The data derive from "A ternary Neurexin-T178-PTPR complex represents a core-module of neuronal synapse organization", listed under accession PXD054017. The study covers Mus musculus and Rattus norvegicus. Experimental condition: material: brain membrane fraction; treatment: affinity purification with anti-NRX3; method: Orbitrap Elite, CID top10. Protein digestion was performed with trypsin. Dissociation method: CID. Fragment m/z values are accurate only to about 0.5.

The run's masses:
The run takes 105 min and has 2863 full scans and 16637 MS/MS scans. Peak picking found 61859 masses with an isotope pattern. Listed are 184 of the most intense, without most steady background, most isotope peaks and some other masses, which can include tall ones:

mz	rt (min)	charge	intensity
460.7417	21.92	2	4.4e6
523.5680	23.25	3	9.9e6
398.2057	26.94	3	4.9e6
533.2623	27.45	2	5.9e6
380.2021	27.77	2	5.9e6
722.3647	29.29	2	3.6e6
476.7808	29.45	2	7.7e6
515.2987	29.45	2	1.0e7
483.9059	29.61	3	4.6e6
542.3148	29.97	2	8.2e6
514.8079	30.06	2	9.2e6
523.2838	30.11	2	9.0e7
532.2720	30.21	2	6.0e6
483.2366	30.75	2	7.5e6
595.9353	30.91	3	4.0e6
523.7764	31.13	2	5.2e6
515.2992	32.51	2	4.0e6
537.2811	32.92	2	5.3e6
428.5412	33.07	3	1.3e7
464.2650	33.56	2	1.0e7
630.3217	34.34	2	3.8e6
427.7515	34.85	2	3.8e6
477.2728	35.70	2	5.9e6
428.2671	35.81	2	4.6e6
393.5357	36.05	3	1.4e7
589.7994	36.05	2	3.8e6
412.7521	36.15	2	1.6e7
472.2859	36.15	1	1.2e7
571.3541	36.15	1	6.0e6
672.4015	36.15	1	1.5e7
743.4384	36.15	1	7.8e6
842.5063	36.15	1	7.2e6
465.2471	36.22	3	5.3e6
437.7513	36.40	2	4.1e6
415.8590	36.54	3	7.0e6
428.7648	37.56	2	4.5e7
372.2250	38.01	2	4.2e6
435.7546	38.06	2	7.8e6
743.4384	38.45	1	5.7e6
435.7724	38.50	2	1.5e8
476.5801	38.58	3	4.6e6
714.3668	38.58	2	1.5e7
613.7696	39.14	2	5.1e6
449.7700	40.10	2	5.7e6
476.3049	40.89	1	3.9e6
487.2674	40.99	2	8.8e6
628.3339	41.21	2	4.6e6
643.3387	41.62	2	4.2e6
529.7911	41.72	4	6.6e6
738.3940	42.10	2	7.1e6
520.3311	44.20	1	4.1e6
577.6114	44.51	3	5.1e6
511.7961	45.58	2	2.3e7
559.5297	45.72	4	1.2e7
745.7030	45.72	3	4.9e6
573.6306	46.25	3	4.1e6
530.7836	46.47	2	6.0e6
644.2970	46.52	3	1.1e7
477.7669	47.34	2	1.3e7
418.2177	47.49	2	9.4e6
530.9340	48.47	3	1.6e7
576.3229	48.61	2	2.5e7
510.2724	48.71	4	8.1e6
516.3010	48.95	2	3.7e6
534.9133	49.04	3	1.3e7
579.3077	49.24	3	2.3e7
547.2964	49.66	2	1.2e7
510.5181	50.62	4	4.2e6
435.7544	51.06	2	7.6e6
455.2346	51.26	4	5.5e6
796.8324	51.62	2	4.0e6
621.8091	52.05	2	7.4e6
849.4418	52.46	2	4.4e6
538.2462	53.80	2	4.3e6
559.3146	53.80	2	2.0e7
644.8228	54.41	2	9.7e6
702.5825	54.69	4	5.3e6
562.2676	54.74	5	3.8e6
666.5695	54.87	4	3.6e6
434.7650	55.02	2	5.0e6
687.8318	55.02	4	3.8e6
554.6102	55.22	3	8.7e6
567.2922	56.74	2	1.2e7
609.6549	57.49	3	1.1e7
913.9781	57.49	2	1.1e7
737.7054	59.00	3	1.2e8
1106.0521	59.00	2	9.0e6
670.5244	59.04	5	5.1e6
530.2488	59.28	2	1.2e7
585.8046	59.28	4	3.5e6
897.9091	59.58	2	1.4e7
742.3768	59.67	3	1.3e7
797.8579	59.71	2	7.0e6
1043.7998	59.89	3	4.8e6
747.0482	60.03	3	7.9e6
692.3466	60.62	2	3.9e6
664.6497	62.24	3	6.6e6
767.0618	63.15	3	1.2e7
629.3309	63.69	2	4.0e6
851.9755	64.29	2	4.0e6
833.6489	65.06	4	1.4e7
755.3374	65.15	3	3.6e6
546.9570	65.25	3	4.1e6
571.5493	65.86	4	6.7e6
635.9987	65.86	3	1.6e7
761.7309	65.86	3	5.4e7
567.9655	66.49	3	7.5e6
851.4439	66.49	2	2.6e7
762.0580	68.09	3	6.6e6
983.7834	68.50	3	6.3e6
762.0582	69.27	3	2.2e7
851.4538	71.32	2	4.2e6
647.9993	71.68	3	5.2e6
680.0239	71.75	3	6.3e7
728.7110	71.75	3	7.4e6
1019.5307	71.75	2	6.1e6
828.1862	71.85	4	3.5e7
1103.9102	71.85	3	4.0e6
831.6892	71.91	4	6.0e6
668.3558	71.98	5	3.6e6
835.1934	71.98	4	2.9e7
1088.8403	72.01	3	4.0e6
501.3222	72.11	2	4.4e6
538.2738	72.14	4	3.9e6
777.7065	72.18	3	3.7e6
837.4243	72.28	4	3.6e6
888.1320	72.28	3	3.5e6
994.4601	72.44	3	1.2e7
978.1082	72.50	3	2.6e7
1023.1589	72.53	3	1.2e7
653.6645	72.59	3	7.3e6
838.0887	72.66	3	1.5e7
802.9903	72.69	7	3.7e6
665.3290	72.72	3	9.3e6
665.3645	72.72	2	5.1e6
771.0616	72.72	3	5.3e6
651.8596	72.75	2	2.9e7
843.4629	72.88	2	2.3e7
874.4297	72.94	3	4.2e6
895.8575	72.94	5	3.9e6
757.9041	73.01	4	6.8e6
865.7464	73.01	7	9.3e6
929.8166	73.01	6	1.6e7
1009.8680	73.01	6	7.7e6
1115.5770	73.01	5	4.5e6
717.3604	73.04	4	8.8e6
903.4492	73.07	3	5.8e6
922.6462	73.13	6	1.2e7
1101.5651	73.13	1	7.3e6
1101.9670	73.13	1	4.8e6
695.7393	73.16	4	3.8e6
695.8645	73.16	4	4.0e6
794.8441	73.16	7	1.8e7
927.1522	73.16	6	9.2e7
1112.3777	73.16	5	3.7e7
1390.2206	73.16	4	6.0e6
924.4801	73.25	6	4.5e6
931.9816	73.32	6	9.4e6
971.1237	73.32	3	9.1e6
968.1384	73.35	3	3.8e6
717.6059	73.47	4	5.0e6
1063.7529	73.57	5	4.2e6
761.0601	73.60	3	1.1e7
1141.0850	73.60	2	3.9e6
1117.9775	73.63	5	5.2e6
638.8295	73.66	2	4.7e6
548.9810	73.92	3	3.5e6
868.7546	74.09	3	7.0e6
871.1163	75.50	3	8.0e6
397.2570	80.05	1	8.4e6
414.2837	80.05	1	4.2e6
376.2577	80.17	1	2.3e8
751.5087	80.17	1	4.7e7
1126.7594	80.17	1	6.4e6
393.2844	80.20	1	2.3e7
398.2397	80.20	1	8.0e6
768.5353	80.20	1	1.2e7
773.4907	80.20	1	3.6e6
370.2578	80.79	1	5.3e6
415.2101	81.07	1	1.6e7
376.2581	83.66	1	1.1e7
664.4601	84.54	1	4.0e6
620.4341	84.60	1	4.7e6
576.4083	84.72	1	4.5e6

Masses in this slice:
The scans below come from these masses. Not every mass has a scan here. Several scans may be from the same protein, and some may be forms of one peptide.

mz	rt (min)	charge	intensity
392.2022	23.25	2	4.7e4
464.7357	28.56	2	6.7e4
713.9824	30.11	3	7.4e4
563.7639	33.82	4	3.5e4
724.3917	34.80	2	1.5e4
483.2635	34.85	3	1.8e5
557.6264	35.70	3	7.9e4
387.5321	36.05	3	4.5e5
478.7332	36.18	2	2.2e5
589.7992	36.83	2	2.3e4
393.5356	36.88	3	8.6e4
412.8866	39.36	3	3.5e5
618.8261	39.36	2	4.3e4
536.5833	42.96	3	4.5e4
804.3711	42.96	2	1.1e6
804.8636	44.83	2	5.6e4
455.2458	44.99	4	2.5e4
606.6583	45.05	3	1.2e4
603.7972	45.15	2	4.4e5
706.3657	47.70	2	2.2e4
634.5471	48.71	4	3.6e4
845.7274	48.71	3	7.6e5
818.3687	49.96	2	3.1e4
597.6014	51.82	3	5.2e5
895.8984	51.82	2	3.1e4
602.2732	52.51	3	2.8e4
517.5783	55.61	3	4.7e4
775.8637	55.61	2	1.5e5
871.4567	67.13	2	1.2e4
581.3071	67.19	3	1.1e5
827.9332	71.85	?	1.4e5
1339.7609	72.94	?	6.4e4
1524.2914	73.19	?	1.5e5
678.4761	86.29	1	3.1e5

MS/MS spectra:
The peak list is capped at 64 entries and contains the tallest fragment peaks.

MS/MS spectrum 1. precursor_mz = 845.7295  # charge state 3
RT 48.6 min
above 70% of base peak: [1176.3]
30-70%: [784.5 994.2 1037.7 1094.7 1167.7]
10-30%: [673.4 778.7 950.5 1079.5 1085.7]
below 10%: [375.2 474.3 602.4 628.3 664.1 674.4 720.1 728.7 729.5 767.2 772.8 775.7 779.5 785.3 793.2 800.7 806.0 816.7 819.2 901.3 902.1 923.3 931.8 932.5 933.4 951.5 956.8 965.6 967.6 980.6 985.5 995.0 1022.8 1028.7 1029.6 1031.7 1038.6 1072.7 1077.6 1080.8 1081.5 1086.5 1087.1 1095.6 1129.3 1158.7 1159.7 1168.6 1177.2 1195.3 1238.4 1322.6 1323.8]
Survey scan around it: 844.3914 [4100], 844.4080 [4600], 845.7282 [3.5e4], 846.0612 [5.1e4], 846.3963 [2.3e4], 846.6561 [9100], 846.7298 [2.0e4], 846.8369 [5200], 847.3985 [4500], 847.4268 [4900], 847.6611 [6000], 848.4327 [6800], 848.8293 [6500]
Sequence: AIYNSGQDHVQNEENYAQVLDK, very high
Protein: Arf-GAP with SH3 domain, ANK repeat and PH domain-containing protein 1 (Asap1, Q9QWY8)
Annotated peaks: 375.2: y3 +LDK; 474.3: y4 +V; 602.4: y5 +Q; 673.4: y6 +A; 950.5: y8 +NY; 1079.5: y9 +E; 1322.6: y11 +NE; 965.6: y16^2; 994.2: y17^2 +G; 1037.7: y18^2 +S; 1094.7: y19^2 +N; 1176.3: y20^2 +Y; 967.6: b17^2; 1086.5: y19-17^2; 784.5: y20^3 or b14-18^2; 1085.7: y19-18^2 or b10; 674.4: y6 13C; 951.5: y8 13C; 1323.8: y11 13C

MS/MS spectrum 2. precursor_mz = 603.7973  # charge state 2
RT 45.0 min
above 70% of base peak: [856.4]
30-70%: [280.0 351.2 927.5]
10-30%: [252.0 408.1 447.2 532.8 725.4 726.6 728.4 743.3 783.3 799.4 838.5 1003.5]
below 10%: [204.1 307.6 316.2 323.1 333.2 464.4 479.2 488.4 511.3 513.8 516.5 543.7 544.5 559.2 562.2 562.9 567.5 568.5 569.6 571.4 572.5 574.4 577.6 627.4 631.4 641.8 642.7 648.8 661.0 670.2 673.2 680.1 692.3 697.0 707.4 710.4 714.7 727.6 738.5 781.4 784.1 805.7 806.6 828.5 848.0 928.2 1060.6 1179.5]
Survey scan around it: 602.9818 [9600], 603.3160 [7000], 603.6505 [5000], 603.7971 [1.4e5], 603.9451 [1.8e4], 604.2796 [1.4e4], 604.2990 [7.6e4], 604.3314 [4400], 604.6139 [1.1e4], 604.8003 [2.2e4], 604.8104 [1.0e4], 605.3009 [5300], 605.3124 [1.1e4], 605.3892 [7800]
Sequence: [Formyl]-GGHAGATYIFGK, high
Protein: Neurexin-3-beta (Nrxn3, Q8C985)
Annotated peaks: 204.1: y2 +GK; 627.4: y5 +YIF; 728.4: y6 +T; 799.4: y7 +A; 856.4: y8 +G; 927.5: y9 +A; 532.8: y10^2 +H; 280.0: b3 +[Formyl]-GGH; 408.1: b5 +AG; 479.2: b6 +A; 743.3: b8 +TY; 1003.5: b10 +IF; 1060.6: b11 +G; 447.2: y4-17; 710.4: y6-18; 781.4: y7-18; 562.2: b7-18; 725.4: b8-18; 252.0: a3; 323.1: a4; 351.2: y3 or b4; 838.5: y8-18 or b9-18

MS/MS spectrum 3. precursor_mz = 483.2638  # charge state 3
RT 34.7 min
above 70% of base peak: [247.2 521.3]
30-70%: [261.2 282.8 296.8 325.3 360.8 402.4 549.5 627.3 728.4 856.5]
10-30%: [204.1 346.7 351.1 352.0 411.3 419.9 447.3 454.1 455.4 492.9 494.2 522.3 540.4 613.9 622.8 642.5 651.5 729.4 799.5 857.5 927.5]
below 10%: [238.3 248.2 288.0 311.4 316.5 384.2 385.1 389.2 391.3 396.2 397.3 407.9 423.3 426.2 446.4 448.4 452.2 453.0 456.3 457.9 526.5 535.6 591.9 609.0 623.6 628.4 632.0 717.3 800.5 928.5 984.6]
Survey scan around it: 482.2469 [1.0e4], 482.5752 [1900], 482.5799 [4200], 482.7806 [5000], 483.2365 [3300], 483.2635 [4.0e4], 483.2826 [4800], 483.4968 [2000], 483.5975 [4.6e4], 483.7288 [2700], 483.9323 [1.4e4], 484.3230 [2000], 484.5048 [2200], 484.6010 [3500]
Compared with scan 2, this peptide measures about 241.19 Da heavier. The peaks in common include that scan's y2, y5, y6, y7, y8 and y9. Moved by the same mass: scan 2's b3 to 521.3 (b5 here), b8 to 984.6 (b10 here).
Sequence: LRGGHAGATYIFGK, very high
Protein: Neurexin-3-beta (Nrxn3, Q8C985)
Annotated peaks: 204.1: y2 +GK; 351.1: y3 +F; 627.3: y5 +YI; 728.4: y6 +T; 799.5: y7 +A; 856.5: y8 +G; 927.5: y9 +A; 384.2: b4; 521.3: b5 +H; 261.2: b5^2; 296.8: b6^2 +A; 325.3: b7^2 +G; 360.8: b8^2 +A; 411.3: b9^2 +T; 984.6: b10 +Y; 492.9: b10^2; 549.5: b11^2 +I; 622.8: b12^2 +F; 651.5: b13^2 +G; 447.3: y4-17; 391.3: y7-18^2; 419.9: y8-18^2; 455.4: y9-18^2; 402.4: b9-18^2; 540.4: b11-18^2; 613.9: b12-18^2; 642.5: b13-18^2; 522.3: b5 13C; 628.4: y5 13C; 729.4: y6 13C; 800.5: y7 13C; 928.5: y9 13C

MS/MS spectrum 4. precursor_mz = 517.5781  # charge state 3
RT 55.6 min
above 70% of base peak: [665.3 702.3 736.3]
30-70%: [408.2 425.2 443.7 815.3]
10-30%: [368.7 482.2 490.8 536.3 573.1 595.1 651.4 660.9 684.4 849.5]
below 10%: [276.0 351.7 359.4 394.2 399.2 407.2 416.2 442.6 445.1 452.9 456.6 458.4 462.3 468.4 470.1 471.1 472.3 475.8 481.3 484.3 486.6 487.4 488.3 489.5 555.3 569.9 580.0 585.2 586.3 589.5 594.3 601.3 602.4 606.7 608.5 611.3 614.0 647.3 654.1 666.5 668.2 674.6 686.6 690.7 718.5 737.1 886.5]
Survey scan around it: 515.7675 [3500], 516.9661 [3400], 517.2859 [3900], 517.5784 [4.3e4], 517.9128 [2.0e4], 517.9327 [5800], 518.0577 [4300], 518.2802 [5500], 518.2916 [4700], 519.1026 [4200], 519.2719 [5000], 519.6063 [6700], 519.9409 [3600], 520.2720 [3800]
Sequence: TEITGAEIAEEMEK, very high
Protein: Arf-GAP with SH3 domain, ANK repeat and PH domain-containing protein 1 (Asap1, Q9QWY8)
Annotated peaks: 407.2: y3 +MEK; 536.3: y4 +E; 665.3: y5 +E; 736.3: y6 +A; 368.7: y6^2; 849.5: y7 +I; 425.2: y7^2; 660.9: y12^2; 445.1: b4; 702.3: b7 +GAE; 815.3: b8 +I; 408.2: b8^2; 886.5: b9 +A; 443.7: b9^2; 573.1: b11^2 +EE; 555.3: b6-18; 737.1: y6 13C

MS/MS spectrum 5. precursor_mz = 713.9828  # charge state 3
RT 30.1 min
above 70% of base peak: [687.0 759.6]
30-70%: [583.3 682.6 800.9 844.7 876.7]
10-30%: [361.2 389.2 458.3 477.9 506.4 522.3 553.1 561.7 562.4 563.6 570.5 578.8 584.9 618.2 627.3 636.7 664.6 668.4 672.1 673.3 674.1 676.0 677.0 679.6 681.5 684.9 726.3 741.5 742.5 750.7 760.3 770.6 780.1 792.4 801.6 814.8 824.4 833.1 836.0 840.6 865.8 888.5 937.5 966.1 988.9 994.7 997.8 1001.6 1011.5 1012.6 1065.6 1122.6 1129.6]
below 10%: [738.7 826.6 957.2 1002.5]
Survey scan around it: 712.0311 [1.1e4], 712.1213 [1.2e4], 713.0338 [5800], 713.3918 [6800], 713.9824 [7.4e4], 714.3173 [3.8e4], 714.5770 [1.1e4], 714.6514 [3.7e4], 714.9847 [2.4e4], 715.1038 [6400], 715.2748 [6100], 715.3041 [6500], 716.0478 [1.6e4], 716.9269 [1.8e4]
Sequence: [Gln->pyro-Glu]-QGGYSM[Oxidation]HQLQGNKEYGSEK, very high
Protein: Arf-GAP with SH3 domain, ANK repeat and PH domain-containing protein 1 (Asap1, Q9QWY8)
Annotated peaks: 583.3: y5; 840.6: y7 +KE; 1011.5: y9 +GN; 506.4: y9^2; 570.5: y10^2 +Q; 759.6: y13^2 +HQL; 833.1: y14^2 +M[Oxidation]; 876.7: y15^2 +S; 389.2: b4; 760.3: b7 +SM[Oxidation]H; 888.5: b8 +Q; 1001.6: b9 +L; 1129.6: b10 +Q; 997.8: b18^2; 458.3: b5-18; 584.9: y15^3 or b11-18^2; 1002.5: b9 13C; 1012.6: y9 13C

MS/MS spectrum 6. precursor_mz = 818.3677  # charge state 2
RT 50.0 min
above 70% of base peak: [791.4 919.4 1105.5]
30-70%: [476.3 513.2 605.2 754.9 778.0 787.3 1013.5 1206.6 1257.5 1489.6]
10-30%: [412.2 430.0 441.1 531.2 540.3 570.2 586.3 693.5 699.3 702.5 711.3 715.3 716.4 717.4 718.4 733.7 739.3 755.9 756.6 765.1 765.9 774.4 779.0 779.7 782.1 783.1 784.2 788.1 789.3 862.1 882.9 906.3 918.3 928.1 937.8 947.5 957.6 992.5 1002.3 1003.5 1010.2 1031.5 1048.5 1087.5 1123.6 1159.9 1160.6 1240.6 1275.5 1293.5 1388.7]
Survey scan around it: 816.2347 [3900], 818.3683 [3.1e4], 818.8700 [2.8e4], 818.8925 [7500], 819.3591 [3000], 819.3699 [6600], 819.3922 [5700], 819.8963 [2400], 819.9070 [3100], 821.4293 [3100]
Sequence: [Formyl]-GEQSTGENSLEDLTK, high
Protein: Arf-GAP with SH3 domain, ANK repeat and PH domain-containing protein 1 (Asap1, Q9QWY8)
Annotated peaks: 476.3: y4; 605.2: y5 +E; 718.4: y6 +L; 919.4: y8 +NS; 1048.5: y9 +E; 1105.5: y10 +G; 1206.6: y11 +T; 1293.5: y12 +S; 711.3: y13^2 +Q; 430.0: b4; 531.2: b5 +T; 717.4: b7 +GE; 918.3: b9 +NS; 1031.5: b10 +L; 1275.5: b12 +ED; 1388.7: b13 +L; 1489.6: b14 +T; 1087.5: y10-18; 412.2: b4-18; 513.2: b5-18; 570.2: b6-18; 699.3: b7-18; 1013.5: b10-18; 1257.5: b12-18

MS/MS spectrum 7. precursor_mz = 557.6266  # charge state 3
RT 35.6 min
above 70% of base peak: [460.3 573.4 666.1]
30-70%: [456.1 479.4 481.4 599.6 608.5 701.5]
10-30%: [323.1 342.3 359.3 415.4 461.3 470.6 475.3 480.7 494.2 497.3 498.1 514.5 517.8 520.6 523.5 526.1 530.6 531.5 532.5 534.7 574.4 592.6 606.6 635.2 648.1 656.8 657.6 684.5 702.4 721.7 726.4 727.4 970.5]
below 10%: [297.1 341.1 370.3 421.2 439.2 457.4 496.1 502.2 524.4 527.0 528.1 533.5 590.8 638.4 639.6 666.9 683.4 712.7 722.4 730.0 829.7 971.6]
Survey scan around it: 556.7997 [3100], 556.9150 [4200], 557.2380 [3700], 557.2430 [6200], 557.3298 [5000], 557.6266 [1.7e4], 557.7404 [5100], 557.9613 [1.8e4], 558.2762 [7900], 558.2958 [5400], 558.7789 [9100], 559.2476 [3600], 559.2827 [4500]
Sequence: [Gln->pyro-Glu]-QTQDEEKKQLTALR, very high
Protein: Arf-GAP with SH3 domain, ANK repeat and PH domain-containing protein 1 (Asap1, Q9QWY8)
Annotated peaks: 359.3: y3 +ALR; 460.3: y4 +T; 573.4: y5 +L; 701.5: y6 +Q; 415.4: y7^2 +K; 479.4: y8^2 +K; 608.5: y10^2 +EE; 666.1: y11^2 +D; 730.0: y12^2 +Q; 341.1: b3 +[Gln->pyro-Glu]-QTQ; 456.1: b4 +D; 970.5: b8; 606.6: b10^2 +QL; 656.8: b11^2 +T; 684.5: y6-17; 323.1: b3-18; 439.2: b4-17; 683.4: b12-18^2 or y6-18; 461.3: y4 13C; 574.4: y5 13C; 702.4: y6 13C; 971.6: b8 13C

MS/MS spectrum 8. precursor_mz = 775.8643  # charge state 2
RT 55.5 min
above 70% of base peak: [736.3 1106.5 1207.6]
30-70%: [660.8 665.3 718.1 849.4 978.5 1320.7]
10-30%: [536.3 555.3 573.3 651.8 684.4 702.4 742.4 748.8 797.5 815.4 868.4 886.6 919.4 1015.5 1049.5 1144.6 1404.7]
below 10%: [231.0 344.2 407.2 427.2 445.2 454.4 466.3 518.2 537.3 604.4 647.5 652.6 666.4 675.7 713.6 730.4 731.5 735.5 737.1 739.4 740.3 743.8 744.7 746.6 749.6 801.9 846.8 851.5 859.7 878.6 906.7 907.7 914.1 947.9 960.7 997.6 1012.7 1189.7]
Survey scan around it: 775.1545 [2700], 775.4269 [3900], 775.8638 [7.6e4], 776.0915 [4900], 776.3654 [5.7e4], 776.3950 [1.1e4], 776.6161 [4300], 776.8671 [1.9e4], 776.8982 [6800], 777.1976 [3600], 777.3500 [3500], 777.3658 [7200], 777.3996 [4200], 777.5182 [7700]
The same neutral mass as scan 4, at another charge and at about the same time. Shared peaks include scan 4's b8, b9, y3, y4, y5, y6, y7 and y12^2.
Sequence: TEITGAEIAEEMEK, very high
Protein: Arf-GAP with SH3 domain, ANK repeat and PH domain-containing protein 1 (Asap1, Q9QWY8)
Annotated peaks: 407.2: y3 +MEK; 536.3: y4 +E; 665.3: y5 +E; 736.3: y6 +A; 849.4: y7 +I; 978.5: y8 +E; 1049.5: y9 +A; 1106.5: y10 +G; 1207.6: y11 +T; 604.4: y11^2; 1320.7: y12 +I; 660.8: y12^2; 231.0: b2 +TE; 344.2: b3 +I; 445.2: b4 +T; 573.3: b6 +GA; 702.4: b7 +E; 815.4: b8 +I; 886.6: b9 +A; 1015.5: b10 +E; 1144.6: b11 +E; 1404.7: b13 +ME; 518.2: y4-18; 1189.7: y11-18; 651.8: y12-18^2; 427.2: b4-18; 555.3: b6-18; 684.4: b7-18; 797.5: b8-18; 868.4: b9-18; 997.6: b10-18; 537.3: y4 13C; 666.4: y5 13C

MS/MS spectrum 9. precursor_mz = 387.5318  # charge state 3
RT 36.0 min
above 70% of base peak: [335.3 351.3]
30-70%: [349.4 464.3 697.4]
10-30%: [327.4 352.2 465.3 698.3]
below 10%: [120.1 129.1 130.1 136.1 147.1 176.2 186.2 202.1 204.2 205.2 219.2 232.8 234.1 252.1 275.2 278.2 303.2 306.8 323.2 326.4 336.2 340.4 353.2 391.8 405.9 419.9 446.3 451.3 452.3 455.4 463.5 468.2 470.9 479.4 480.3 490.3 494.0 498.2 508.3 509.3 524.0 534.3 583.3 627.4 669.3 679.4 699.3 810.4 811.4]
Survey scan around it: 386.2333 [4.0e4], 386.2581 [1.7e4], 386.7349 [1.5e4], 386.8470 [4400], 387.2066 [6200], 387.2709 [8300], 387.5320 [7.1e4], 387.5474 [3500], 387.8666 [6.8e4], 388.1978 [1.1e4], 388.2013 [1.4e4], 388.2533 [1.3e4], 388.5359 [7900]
Compared with scan 3, this peptide measures about 287.20 Da lighter. The peaks in common include scan 3's y2 and y3. Shifted by that mass, divided by the ion's charge: scan 3's b10 to 697.4 (b8 here), b10^2 to 349.4 (b8^2 here), b11^2 to 405.9 (b9^2 here), b12^2 to 479.4 (b10^2 here).
Sequence: GGHAGAT[Dehydrated]YIFGK, high
Protein: Neurexin-3-beta (Nrxn3, Q8C985)
Annotated peaks: 147.1: y1 +K; 204.2: y2 +G; 351.3: y3 +F; 176.2: y3^2; 464.3: y4 +I; 232.8: y4^2; 455.4: y9^2; 524.0: y10^2 +H; 451.3: b6; 534.3: b7 +T[Dehydrated]; 697.4: b8 +Y; 349.4: b8^2; 810.4: b9 +I; 405.9: b9^2; 479.4: b10^2 +F; 129.1: y1-18; 186.2: y2-18; 340.4: b8-18^2; 120.1: F immonium; 452.3: b6 13C; 465.3: y4 13C; 698.3: b8 13C; 811.4: b9 13C

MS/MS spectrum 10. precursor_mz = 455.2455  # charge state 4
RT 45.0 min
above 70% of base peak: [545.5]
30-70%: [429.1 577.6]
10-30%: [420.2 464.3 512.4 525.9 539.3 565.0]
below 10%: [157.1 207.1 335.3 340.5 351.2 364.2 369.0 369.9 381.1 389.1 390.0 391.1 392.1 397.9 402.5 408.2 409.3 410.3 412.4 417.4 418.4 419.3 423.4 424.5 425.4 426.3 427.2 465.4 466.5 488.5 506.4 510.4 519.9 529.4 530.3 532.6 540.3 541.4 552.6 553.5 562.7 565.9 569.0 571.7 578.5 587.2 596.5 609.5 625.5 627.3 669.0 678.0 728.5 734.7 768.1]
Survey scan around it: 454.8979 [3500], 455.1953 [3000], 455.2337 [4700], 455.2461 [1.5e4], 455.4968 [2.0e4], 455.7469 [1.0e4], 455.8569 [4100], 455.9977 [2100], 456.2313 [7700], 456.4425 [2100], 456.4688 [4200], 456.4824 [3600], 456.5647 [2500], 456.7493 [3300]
Against scan 3, this peptide measures about 370.18 Da heavier. Recurring here: scan 3's y3, y5 and y6. Shifted by that mass, divided by the ion's charge: scan 3's b9^2 to 596.5 (b13^2 here).
Sequence: SPVSLRGGHAGATYIFGK, very high
Protein: Neurexin-3-beta (Nrxn3, Q8C985)
Annotated peaks: 351.2: y3 +FGK; 464.3: y4 +I; 627.3: y5 +Y; 728.5: y6 +T; 429.1: y8^2 +GA; 512.4: y15^3; 577.6: y17^3 +PV; 596.5: b13^2; 157.1: a2; 539.3: b16^3 or y16-18^3; 545.5: y16^3 or b12^2; 465.4: y4 13C

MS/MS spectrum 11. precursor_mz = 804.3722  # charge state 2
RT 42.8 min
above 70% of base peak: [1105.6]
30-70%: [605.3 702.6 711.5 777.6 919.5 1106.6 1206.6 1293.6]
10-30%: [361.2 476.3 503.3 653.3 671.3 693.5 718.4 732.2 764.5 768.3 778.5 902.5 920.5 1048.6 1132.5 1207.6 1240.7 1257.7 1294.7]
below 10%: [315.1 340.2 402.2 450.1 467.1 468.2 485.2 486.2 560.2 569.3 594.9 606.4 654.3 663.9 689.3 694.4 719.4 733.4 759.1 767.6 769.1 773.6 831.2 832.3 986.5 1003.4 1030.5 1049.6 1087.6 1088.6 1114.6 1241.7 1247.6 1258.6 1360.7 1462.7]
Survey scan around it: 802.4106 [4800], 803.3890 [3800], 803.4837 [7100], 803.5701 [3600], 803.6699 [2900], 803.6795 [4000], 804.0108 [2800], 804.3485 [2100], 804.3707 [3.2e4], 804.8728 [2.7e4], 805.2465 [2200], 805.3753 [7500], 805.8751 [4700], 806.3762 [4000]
Compared with scan 6, the neutral mass is about 27.99 Da lighter. Shared peaks include scan 6's y5, y6, y8, y9, y10, y11, y12 and y13^2. Shifted by that mass: scan 6's b4 to 402.2, b5 to 503.3, b7 to 689.3, b10 to 1003.4, b12 to 1247.6.
Sequence: GEQSTGENSLEDLTK, very high
Protein: Arf-GAP with SH3 domain, ANK repeat and PH domain-containing protein 1 (Asap1, Q9QWY8)
Annotated peaks: 361.2: y3 +LTK; 476.3: y4 +D; 605.3: y5 +E; 718.4: y6 +L; 919.5: y8 +NS; 1048.6: y9 +E; 1105.6: y10 +G; 1206.6: y11 +T; 1293.6: y12 +S; 711.5: y13^2 +Q; 315.1: b3 +GEQ; 402.2: b4 +S; 503.3: b5 +T; 560.2: b6 +G; 689.3: b7 +E; 1003.4: b10 +NSL; 1132.5: b11 +E; 1247.6: b12 +D; 1360.7: b13 +L; 902.5: y8-17; 1030.5: y9-18; 1087.6: y10-18; 594.9: y11-18^2; 702.6: y13-18^2; 485.2: b5-18; 671.3: b7-18; 986.5: b10-17; 1114.6: b11-18; 606.4: y5 13C; 719.4: y6 13C; 920.5: y8 13C; 1049.6: y9 13C; 1088.6: y10-18 13C; 1106.6: y10 13C; 1207.6: y11 13C; 1294.7: y12 13C

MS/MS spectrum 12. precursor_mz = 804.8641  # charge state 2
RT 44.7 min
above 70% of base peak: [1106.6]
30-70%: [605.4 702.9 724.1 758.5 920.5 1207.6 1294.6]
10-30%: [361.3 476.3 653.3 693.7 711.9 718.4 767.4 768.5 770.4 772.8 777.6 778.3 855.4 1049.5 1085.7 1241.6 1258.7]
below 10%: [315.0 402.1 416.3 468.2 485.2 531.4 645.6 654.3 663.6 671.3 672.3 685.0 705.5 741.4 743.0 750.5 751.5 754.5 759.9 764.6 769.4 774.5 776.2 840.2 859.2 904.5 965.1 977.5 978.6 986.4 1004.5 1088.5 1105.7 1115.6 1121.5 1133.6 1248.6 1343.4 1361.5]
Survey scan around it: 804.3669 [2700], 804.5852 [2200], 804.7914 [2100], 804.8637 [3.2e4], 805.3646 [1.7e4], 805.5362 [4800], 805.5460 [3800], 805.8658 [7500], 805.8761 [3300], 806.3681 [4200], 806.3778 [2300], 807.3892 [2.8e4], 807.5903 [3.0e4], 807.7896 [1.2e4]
Against scan 11, this peptide measures about 0.98 Da heavier. Shared peaks include that scan's b3, b4, y3, y4, y5, y6 and y13^2.
Sequence: GEQSTGEN[Deamidated]SLEDLTK, high
Protein: Arf-GAP with SH3 domain, ANK repeat and PH domain-containing protein 1 (Asap1, Q9QWY8)
Annotated peaks: 361.3: y3 +LTK; 476.3: y4 +D; 605.4: y5 +E; 718.4: y6 +L; 920.5: y8 +N[Deamidated]S; 1049.5: y9 +E; 1106.6: y10 +G; 1207.6: y11 +T; 1294.6: y12 +S; 711.9: y13^2 +Q; 315.0: b3 +GEQ; 402.1: b4 +S; 1004.5: b10; 1133.6: b11 +E; 1248.6: b12 +D; 1361.5: b13 +L; 1088.5: y10-18; 702.9: y13-18^2; 767.4: y14-18^2; 485.2: b5-18; 671.3: b7-18; 986.4: b10-18; 1115.6: b11-18

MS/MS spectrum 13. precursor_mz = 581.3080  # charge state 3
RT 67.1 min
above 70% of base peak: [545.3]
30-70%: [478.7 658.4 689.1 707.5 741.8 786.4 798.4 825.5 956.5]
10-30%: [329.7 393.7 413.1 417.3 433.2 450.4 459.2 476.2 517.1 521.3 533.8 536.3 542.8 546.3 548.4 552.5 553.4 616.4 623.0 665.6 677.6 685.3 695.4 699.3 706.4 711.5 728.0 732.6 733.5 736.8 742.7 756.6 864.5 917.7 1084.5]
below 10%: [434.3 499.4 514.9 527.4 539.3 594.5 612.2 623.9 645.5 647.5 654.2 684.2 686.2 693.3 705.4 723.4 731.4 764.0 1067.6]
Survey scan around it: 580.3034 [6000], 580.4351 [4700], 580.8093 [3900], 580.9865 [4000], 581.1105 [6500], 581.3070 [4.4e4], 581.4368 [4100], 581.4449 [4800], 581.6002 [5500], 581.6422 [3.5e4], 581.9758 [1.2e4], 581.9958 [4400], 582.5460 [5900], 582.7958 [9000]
Sequence: RLFQLQMC[Carbamidomethyl]EYLIK, very high
Protein: Arf-GAP with SH3 domain, ANK repeat and PH domain-containing protein 1 (Asap1, Q9QWY8)
Annotated peaks: 536.3: y4; 825.5: y6 +C[Carbamidomethyl]E; 956.5: y7 +M; 478.7: y7^2; 1084.5: y8 +Q; 542.8: y8^2; 417.3: b3 +RLF; 545.3: b4 +Q; 658.4: b5 +L; 786.4: b6 +Q; 393.7: b6^2; 459.2: b7^2 +M; 539.3: b8^2 +C[Carbamidomethyl]; 685.3: b10^2 +EY; 741.8: b11^2 +L; 798.4: b12^2 +I; 527.4: b4-18; 450.4: b7-18^2; 546.3: b4 13C

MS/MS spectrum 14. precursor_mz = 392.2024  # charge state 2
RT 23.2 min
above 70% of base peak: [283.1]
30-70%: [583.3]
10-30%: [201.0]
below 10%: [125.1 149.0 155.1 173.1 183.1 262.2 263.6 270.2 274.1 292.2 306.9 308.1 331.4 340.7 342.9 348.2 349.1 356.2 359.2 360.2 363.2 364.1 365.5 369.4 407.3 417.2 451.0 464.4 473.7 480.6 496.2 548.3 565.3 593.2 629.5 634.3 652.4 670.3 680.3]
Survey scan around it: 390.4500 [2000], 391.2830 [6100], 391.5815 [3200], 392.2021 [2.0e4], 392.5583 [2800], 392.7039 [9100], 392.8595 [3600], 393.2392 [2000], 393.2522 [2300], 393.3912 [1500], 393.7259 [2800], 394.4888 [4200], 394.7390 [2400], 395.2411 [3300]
Sequence: LSSFSSR, high
Protein: Arf-GAP with SH3 domain, ANK repeat and PH domain-containing protein 1 (Asap1, Q9QWY8)
Annotated peaks: 349.1: y3 +SSR; 496.2: y4 +F; 583.3: y5 +S; 292.2: y5^2; 670.3: y6 +S; 201.0: b2 +LS; 565.3: y5-18; 283.1: y5-18^2; 183.1: b2-18; 270.2: b3-18; 173.1: a2

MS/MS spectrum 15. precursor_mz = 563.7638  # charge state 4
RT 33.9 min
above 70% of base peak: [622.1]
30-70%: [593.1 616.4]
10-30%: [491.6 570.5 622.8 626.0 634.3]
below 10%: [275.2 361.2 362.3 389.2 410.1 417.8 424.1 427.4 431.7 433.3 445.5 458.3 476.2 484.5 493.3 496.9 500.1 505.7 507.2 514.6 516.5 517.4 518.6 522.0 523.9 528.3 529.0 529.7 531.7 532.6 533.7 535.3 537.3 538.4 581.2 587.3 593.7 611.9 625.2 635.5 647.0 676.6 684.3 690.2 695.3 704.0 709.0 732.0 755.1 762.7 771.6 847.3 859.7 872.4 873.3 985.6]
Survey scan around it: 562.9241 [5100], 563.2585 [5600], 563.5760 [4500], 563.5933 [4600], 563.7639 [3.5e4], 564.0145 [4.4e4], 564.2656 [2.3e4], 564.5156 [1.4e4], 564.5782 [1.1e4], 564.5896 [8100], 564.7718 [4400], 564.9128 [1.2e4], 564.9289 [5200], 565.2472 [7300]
Sequence: [Gln->pyro-Glu]-QGGYSMHQLQGNKEYGSEKK, very high
Protein: Arf-GAP with SH3 domain, ANK repeat and PH domain-containing protein 1 (Asap1, Q9QWY8)
Annotated peaks: 275.2: y2 +KK; 491.6: y4 +SE; 570.5: y10^2; 593.1: y15^3; 622.1: y16^3 +S; 676.6: y17^3 +Y; 389.2: b4; 476.2: b5 +S; 361.2: a4

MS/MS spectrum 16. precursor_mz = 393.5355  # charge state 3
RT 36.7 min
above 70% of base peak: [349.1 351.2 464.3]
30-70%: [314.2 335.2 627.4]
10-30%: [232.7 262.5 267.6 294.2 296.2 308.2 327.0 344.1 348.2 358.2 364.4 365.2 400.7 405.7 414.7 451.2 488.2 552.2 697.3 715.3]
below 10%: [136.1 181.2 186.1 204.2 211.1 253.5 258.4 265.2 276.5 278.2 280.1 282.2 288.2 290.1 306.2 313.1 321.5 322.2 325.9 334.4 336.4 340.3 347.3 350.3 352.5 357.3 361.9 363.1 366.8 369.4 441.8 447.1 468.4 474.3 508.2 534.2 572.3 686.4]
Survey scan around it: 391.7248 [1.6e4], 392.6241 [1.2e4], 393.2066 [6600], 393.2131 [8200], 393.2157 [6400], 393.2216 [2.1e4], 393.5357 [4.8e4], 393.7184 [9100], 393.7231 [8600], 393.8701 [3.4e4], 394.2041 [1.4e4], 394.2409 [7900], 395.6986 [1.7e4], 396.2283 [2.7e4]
Against scan 9, this peptide measures about 18.01 Da heavier. Shared peaks include that scan's b6, y2, y3, y4 and y4^2. Shifted by that mass, divided by the ion's charge: scan 9's b7 to 552.2, b8 to 715.3, b8^2 to 358.2, b9^2 to 414.7, b10^2 to 488.2.
Sequence: GGHAGATYIFGK, very high
Protein: Neurexin-3-beta (Nrxn3, Q8C985)
Annotated peaks: 204.2: y2 +GK; 351.2: y3 +F; 464.3: y4 +I; 232.7: y4^2; 627.4: y5 +Y; 314.2: y5^2; 400.7: y7^2 +AT; 451.2: b6; 552.2: b7 +T; 715.3: b8 +Y; 358.2: b8^2; 414.7: b9^2 +I; 488.2: b10^2 +F; 186.1: y2-18; 534.2: b7-18; 267.6: b7-18^2; 697.3: b8-18; 349.1: b8-18^2; 405.7: b9-18^2; 136.1: Y immonium

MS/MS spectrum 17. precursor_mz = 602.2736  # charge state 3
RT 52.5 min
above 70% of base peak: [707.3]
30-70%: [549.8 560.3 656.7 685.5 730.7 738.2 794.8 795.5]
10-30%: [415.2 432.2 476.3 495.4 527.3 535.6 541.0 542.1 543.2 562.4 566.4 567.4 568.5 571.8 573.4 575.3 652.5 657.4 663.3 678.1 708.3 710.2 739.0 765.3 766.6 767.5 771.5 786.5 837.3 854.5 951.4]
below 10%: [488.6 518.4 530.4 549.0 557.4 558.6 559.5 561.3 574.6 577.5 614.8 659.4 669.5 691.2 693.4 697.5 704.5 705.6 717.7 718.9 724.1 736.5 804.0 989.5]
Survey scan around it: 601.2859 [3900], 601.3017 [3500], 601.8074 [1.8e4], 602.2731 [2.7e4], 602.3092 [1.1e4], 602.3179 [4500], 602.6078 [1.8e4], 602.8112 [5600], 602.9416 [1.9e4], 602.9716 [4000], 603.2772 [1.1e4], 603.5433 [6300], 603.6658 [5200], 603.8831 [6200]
Sequence: YYHAQC[Propionamide]NFFQDGLK, moderate
Protein: Arf-GAP with SH3 domain, ANK repeat and PH domain-containing protein 1 (Asap1, Q9QWY8), if the peptide is right
Annotated peaks: 432.2: y4; 560.3: y5 +Q; 707.3: y6 +F; 571.8: y9^2 +C[Propionamide]NF; 663.3: b5; 837.3: b6 +C[Propionamide]; 951.4: b7 +N; 549.8: b8^2 +F; 415.2: y4-17; 561.3: y5 13C; 708.3: y6 13C

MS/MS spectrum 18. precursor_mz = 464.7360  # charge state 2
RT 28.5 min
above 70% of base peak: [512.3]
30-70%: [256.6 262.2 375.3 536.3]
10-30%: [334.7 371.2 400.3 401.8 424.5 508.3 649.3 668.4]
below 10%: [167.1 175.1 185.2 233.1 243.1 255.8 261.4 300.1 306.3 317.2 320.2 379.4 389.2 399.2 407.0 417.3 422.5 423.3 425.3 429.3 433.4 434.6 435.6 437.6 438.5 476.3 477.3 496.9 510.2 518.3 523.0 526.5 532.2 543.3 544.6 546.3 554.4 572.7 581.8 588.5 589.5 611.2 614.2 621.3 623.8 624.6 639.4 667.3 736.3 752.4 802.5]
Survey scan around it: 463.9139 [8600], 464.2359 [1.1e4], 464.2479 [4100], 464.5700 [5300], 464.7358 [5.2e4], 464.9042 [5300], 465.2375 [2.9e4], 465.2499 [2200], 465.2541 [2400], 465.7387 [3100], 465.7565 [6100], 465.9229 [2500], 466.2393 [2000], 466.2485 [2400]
Sequence: EMGVHISR, very high
Protein: Arf-GAP with SH3 domain, ANK repeat and PH domain-containing protein 1 (Asap1, Q9QWY8)
Annotated peaks: 175.1: y1 +R; 262.2: y2 +S; 375.3: y3 +I; 512.3: y4 +H; 256.6: y4^2; 668.4: y6 +GV; 334.7: y6^2; 400.3: y7^2 +M; 417.3: b4; 554.4: b5 +H; 667.3: b6 +I; 243.1: b2-18; 300.1: b3-18; 399.2: b4-18; 536.3: b5-18; 649.3: b6-18; 736.3: b7-18; 233.1: a2

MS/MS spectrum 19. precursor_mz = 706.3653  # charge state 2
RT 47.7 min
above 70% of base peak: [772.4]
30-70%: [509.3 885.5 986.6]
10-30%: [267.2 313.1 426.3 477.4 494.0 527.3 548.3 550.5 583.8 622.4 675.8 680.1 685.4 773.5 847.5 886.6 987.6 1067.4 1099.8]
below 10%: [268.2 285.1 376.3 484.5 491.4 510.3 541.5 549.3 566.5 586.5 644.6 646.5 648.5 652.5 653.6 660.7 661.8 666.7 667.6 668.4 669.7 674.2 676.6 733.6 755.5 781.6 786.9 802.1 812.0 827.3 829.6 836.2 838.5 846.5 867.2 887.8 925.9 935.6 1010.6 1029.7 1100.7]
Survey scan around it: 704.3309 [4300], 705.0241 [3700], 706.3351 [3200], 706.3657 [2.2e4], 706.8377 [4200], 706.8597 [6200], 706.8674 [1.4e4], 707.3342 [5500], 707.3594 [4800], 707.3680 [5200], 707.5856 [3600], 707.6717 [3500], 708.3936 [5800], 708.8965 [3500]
Sequence: [Formyl]-NGILTISHATSNR, high
Protein: Arf-GAP with SH3 domain, ANK repeat and PH domain-containing protein 1 (Asap1, Q9QWY8)
Annotated peaks: 376.3: y3 +SNR; 477.4: y4 +T; 548.3: y5 +A; 685.4: y6 +H; 772.4: y7 +S; 885.5: y8 +I; 986.6: y9 +T; 494.0: y9^2; 550.5: y10^2 +L; 313.1: b3 +[Formyl]-NGI; 426.3: b4 +L; 527.3: b5 +T; 935.6: b9; 668.4: y6-17; 755.5: y7-17; 509.3: b5-18; 622.4: b6-18; 846.5: b8-18; 847.5: b8-17; 549.3: y5 13C; 773.5: y7 13C; 886.6: y8 13C; 987.6: y9 13C

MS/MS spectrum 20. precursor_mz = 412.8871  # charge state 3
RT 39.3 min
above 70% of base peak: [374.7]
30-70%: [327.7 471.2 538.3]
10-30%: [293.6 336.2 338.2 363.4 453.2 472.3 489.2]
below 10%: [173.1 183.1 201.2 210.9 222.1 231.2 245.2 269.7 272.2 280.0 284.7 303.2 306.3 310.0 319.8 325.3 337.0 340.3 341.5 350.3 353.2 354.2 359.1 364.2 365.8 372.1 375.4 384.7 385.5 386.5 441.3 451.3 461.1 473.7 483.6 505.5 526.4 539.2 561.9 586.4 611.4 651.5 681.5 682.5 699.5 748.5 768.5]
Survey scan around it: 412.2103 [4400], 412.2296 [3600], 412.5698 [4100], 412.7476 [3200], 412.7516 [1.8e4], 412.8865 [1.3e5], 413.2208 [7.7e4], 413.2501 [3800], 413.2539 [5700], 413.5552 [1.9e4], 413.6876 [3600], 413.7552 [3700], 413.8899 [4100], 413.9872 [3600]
Sequence: [Formyl]-HHSVPISIYR, high
Protein: Neurexin-3-beta (Nrxn3, Q8C985)
Annotated peaks: 338.2: y2 +YR; 451.3: y3 +I; 538.3: y4 +S; 269.7: y4^2; 651.5: y5 +I; 748.5: y6 +P; 374.7: y6^2; 489.2: b4; 245.2: b4^2; 586.4: b5 +P; 293.6: b5^2; 699.5: b6 +I; 350.3: b6^2; 365.8: y6-18^2; 372.1: b3-18; 471.2: b4-18; 284.7: b5-18^2; 384.7: b7-18^2; 441.3: b8-18^2; 539.2: y4 13C

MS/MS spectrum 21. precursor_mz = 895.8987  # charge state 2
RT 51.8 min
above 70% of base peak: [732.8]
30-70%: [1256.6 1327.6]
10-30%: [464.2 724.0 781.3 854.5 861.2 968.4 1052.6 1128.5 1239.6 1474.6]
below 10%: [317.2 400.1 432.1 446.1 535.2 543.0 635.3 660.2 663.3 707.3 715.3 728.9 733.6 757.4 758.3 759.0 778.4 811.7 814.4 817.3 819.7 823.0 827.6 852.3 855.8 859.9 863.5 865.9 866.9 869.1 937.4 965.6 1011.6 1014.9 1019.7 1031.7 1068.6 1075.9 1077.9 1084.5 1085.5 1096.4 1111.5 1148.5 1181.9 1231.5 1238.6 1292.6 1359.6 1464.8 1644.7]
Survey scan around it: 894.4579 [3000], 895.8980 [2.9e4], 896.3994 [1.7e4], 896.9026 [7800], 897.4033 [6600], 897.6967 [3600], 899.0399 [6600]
Sequence: YYHAQC[Carbamidomethyl]NFFQDGLK, very high
Protein: Arf-GAP with SH3 domain, ANK repeat and PH domain-containing protein 1 (Asap1, Q9QWY8)
Annotated peaks: 317.2: y3 +GLK; 432.1: y4 +D; 707.3: y6 +FQ; 854.5: y7 +F; 968.4: y8 +N; 1128.5: y9 +C[Carbamidomethyl]; 1256.6: y10 +Q; 1327.6: y11 +A; 1464.8: y12 +H; 732.8: y12^2; 814.4: y13^2 +Y; 464.2: b3 +YYH; 535.2: b4 +A; 663.3: b5 +Q; 937.4: b7 +C[Carbamidomethyl]N; 1084.5: b8 +F; 1231.5: b9 +F; 1359.6: b10 +Q; 1474.6: b11 +D; 1644.7: b13 +GL; 1111.5: y9-17; 1238.6: y10-18; 1239.6: y10-17; 724.0: y12-18^2; 446.1: b3-18; 635.3: a5; 1085.5: b8 13C

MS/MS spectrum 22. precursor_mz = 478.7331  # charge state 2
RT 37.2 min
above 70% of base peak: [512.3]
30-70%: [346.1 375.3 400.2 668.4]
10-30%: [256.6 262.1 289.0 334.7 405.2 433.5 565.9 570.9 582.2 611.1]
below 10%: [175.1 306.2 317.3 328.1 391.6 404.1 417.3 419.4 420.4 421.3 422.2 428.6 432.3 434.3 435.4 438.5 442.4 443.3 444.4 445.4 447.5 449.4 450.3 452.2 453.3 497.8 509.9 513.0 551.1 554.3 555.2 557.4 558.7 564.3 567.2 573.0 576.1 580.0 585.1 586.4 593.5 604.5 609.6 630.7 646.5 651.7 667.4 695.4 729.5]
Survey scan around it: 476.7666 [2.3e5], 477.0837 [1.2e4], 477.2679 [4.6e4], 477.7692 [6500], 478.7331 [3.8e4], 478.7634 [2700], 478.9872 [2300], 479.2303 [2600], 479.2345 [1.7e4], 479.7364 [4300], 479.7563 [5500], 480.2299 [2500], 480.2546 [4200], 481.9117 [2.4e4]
Relative to scan 18, this peptide measures about 27.99 Da heavier. Shared peaks include that scan's y1, y2, y3, y4, y4^2, y6, y6^2 and y7^2. Shifted by that mass: that scan's b5 to 582.2, b6 to 695.4.
Sequence: [Formyl]-EMGVHISR, high
Protein: Arf-GAP with SH3 domain, ANK repeat and PH domain-containing protein 1 (Asap1, Q9QWY8)
Annotated peaks: 175.1: y1 +R; 262.1: y2 +S; 375.3: y3 +I; 512.3: y4 +H; 256.6: y4^2; 668.4: y6 +GV; 334.7: y6^2; 400.2: y7^2 +M; 289.0: b2 +[Formyl]-EM; 346.1: b3 +G; 582.2: b5 +VH; 695.4: b6 +I; 328.1: b3-18

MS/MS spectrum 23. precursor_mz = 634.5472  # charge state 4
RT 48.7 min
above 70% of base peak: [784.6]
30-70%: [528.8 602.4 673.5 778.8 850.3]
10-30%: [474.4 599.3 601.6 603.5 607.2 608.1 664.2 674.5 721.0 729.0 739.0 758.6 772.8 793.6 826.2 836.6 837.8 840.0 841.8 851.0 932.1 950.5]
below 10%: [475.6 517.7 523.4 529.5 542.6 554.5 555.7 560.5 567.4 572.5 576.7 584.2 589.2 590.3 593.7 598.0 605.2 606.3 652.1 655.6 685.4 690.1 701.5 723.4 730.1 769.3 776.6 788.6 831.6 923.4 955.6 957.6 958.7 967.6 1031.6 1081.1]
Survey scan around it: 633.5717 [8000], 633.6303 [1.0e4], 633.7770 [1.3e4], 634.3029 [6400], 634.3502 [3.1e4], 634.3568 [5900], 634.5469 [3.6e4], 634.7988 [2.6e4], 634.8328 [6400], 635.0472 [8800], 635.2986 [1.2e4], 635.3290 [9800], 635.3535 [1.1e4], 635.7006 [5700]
Same neutral mass as scan 1, at another charge and at about the same time. The peaks in common include that scan's b17^2, y4, y5, y6 and y8.
Sequence: AIYNSGQDHVQNEENYAQVLDK, very high
Protein: Arf-GAP with SH3 domain, ANK repeat and PH domain-containing protein 1 (Asap1, Q9QWY8)
Annotated peaks: 474.4: y4; 602.4: y5 +Q; 673.5: y6 +A; 836.6: y7 +Y; 950.5: y8 +N; 601.6: y15^3; 606.3: b6; 607.2: b11^2; 664.2: b12^2 +N; 729.0: b13^2 +E; 793.6: b14^2 +E; 850.3: b15^2 +N; 932.1: b16^2 +Y; 967.6: b17^2 +A; 1031.6: b18^2 +Q; 1081.1: b19^2 +V; 784.6: y20^3 or b14-18^2; 603.5: y5 13C; 674.5: y6 13C

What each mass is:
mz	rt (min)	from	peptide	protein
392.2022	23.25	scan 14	LSSFSSR	Asap1
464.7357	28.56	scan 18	EMGVHISR	Asap1
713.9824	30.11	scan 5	[Gln->pyro-Glu]-QGGYSM[Oxidation]HQLQGNKEYGSEK	Asap1
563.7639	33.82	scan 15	[Gln->pyro-Glu]-QGGYSMHQLQGNKEYGSEKK	Asap1
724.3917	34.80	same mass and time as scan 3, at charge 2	LRGGHAGATYIFGK	Nrxn3
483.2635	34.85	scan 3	LRGGHAGATYIFGK	Nrxn3
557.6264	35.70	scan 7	[Gln->pyro-Glu]-QTQDEEKKQLTALR	Asap1
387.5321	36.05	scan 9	GGHAGAT[Dehydrated]YIFGK	Nrxn3
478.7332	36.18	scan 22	[Formyl]-EMGVHISR	Asap1
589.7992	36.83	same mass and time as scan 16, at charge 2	GGHAGATYIFGK	Nrxn3
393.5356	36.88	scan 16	GGHAGATYIFGK	Nrxn3
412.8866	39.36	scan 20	[Formyl]-HHSVPISIYR	Nrxn3
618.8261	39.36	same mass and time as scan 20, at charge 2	[Formyl]-HHSVPISIYR	Nrxn3
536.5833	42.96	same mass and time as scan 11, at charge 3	GEQSTGENSLEDLTK	Asap1
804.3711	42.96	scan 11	GEQSTGENSLEDLTK	Asap1
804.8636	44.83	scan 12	GEQSTGEN[Deamidated]SLEDLTK	Asap1
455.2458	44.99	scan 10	SPVSLRGGHAGATYIFGK	Nrxn3
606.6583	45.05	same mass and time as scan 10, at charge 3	SPVSLRGGHAGATYIFGK	Nrxn3
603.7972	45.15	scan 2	[Formyl]-GGHAGATYIFGK	Nrxn3
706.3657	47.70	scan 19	[Formyl]-NGILTISHATSNR	Asap1
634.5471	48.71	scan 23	AIYNSGQDHVQNEENYAQVLDK	Asap1
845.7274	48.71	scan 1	AIYNSGQDHVQNEENYAQVLDK	Asap1
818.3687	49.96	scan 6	[Formyl]-GEQSTGENSLEDLTK	Asap1
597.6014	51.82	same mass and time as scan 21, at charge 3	YYHAQC[Carbamidomethyl]NFFQDGLK	Asap1
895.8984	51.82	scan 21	YYHAQC[Carbamidomethyl]NFFQDGLK	Asap1
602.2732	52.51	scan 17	YYHAQC[Propionamide]NFFQDGLK (uncertain)	Asap1, if the peptide is right
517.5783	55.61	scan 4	TEITGAEIAEEMEK	Asap1
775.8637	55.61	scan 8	TEITGAEIAEEMEK	Asap1
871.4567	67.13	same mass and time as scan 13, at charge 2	RLFQLQMC[Carbamidomethyl]EYLIK	Asap1
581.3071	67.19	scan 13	RLFQLQMC[Carbamidomethyl]EYLIK	Asap1
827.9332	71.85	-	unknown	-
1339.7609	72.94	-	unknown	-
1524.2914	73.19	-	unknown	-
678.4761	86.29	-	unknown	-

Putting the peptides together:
- Scans 1, 4, 5, 6, 7, 8, 11, 12, 13, 14, 15, 18, 19, 21, 22 and 23: 11 peptides of Arf-GAP with SH3 domain, ANK repeat and PH domain-containing protein 1 (Asap1, Q9QWY8). These scans cover residues 8-14, 80-101, 196-209, 212-224, 243-256, 277-290, 324-343, 366-378, 440-454 and 498-505 of its 1147 residues. Scan 17 may belong here too.
- Scans 2, 3, 9, 10, 16 and 20: 4 peptides of Neurexin-3-beta (Nrxn3, Q8C985). These scans cover residues 62-89 of its 567 residues.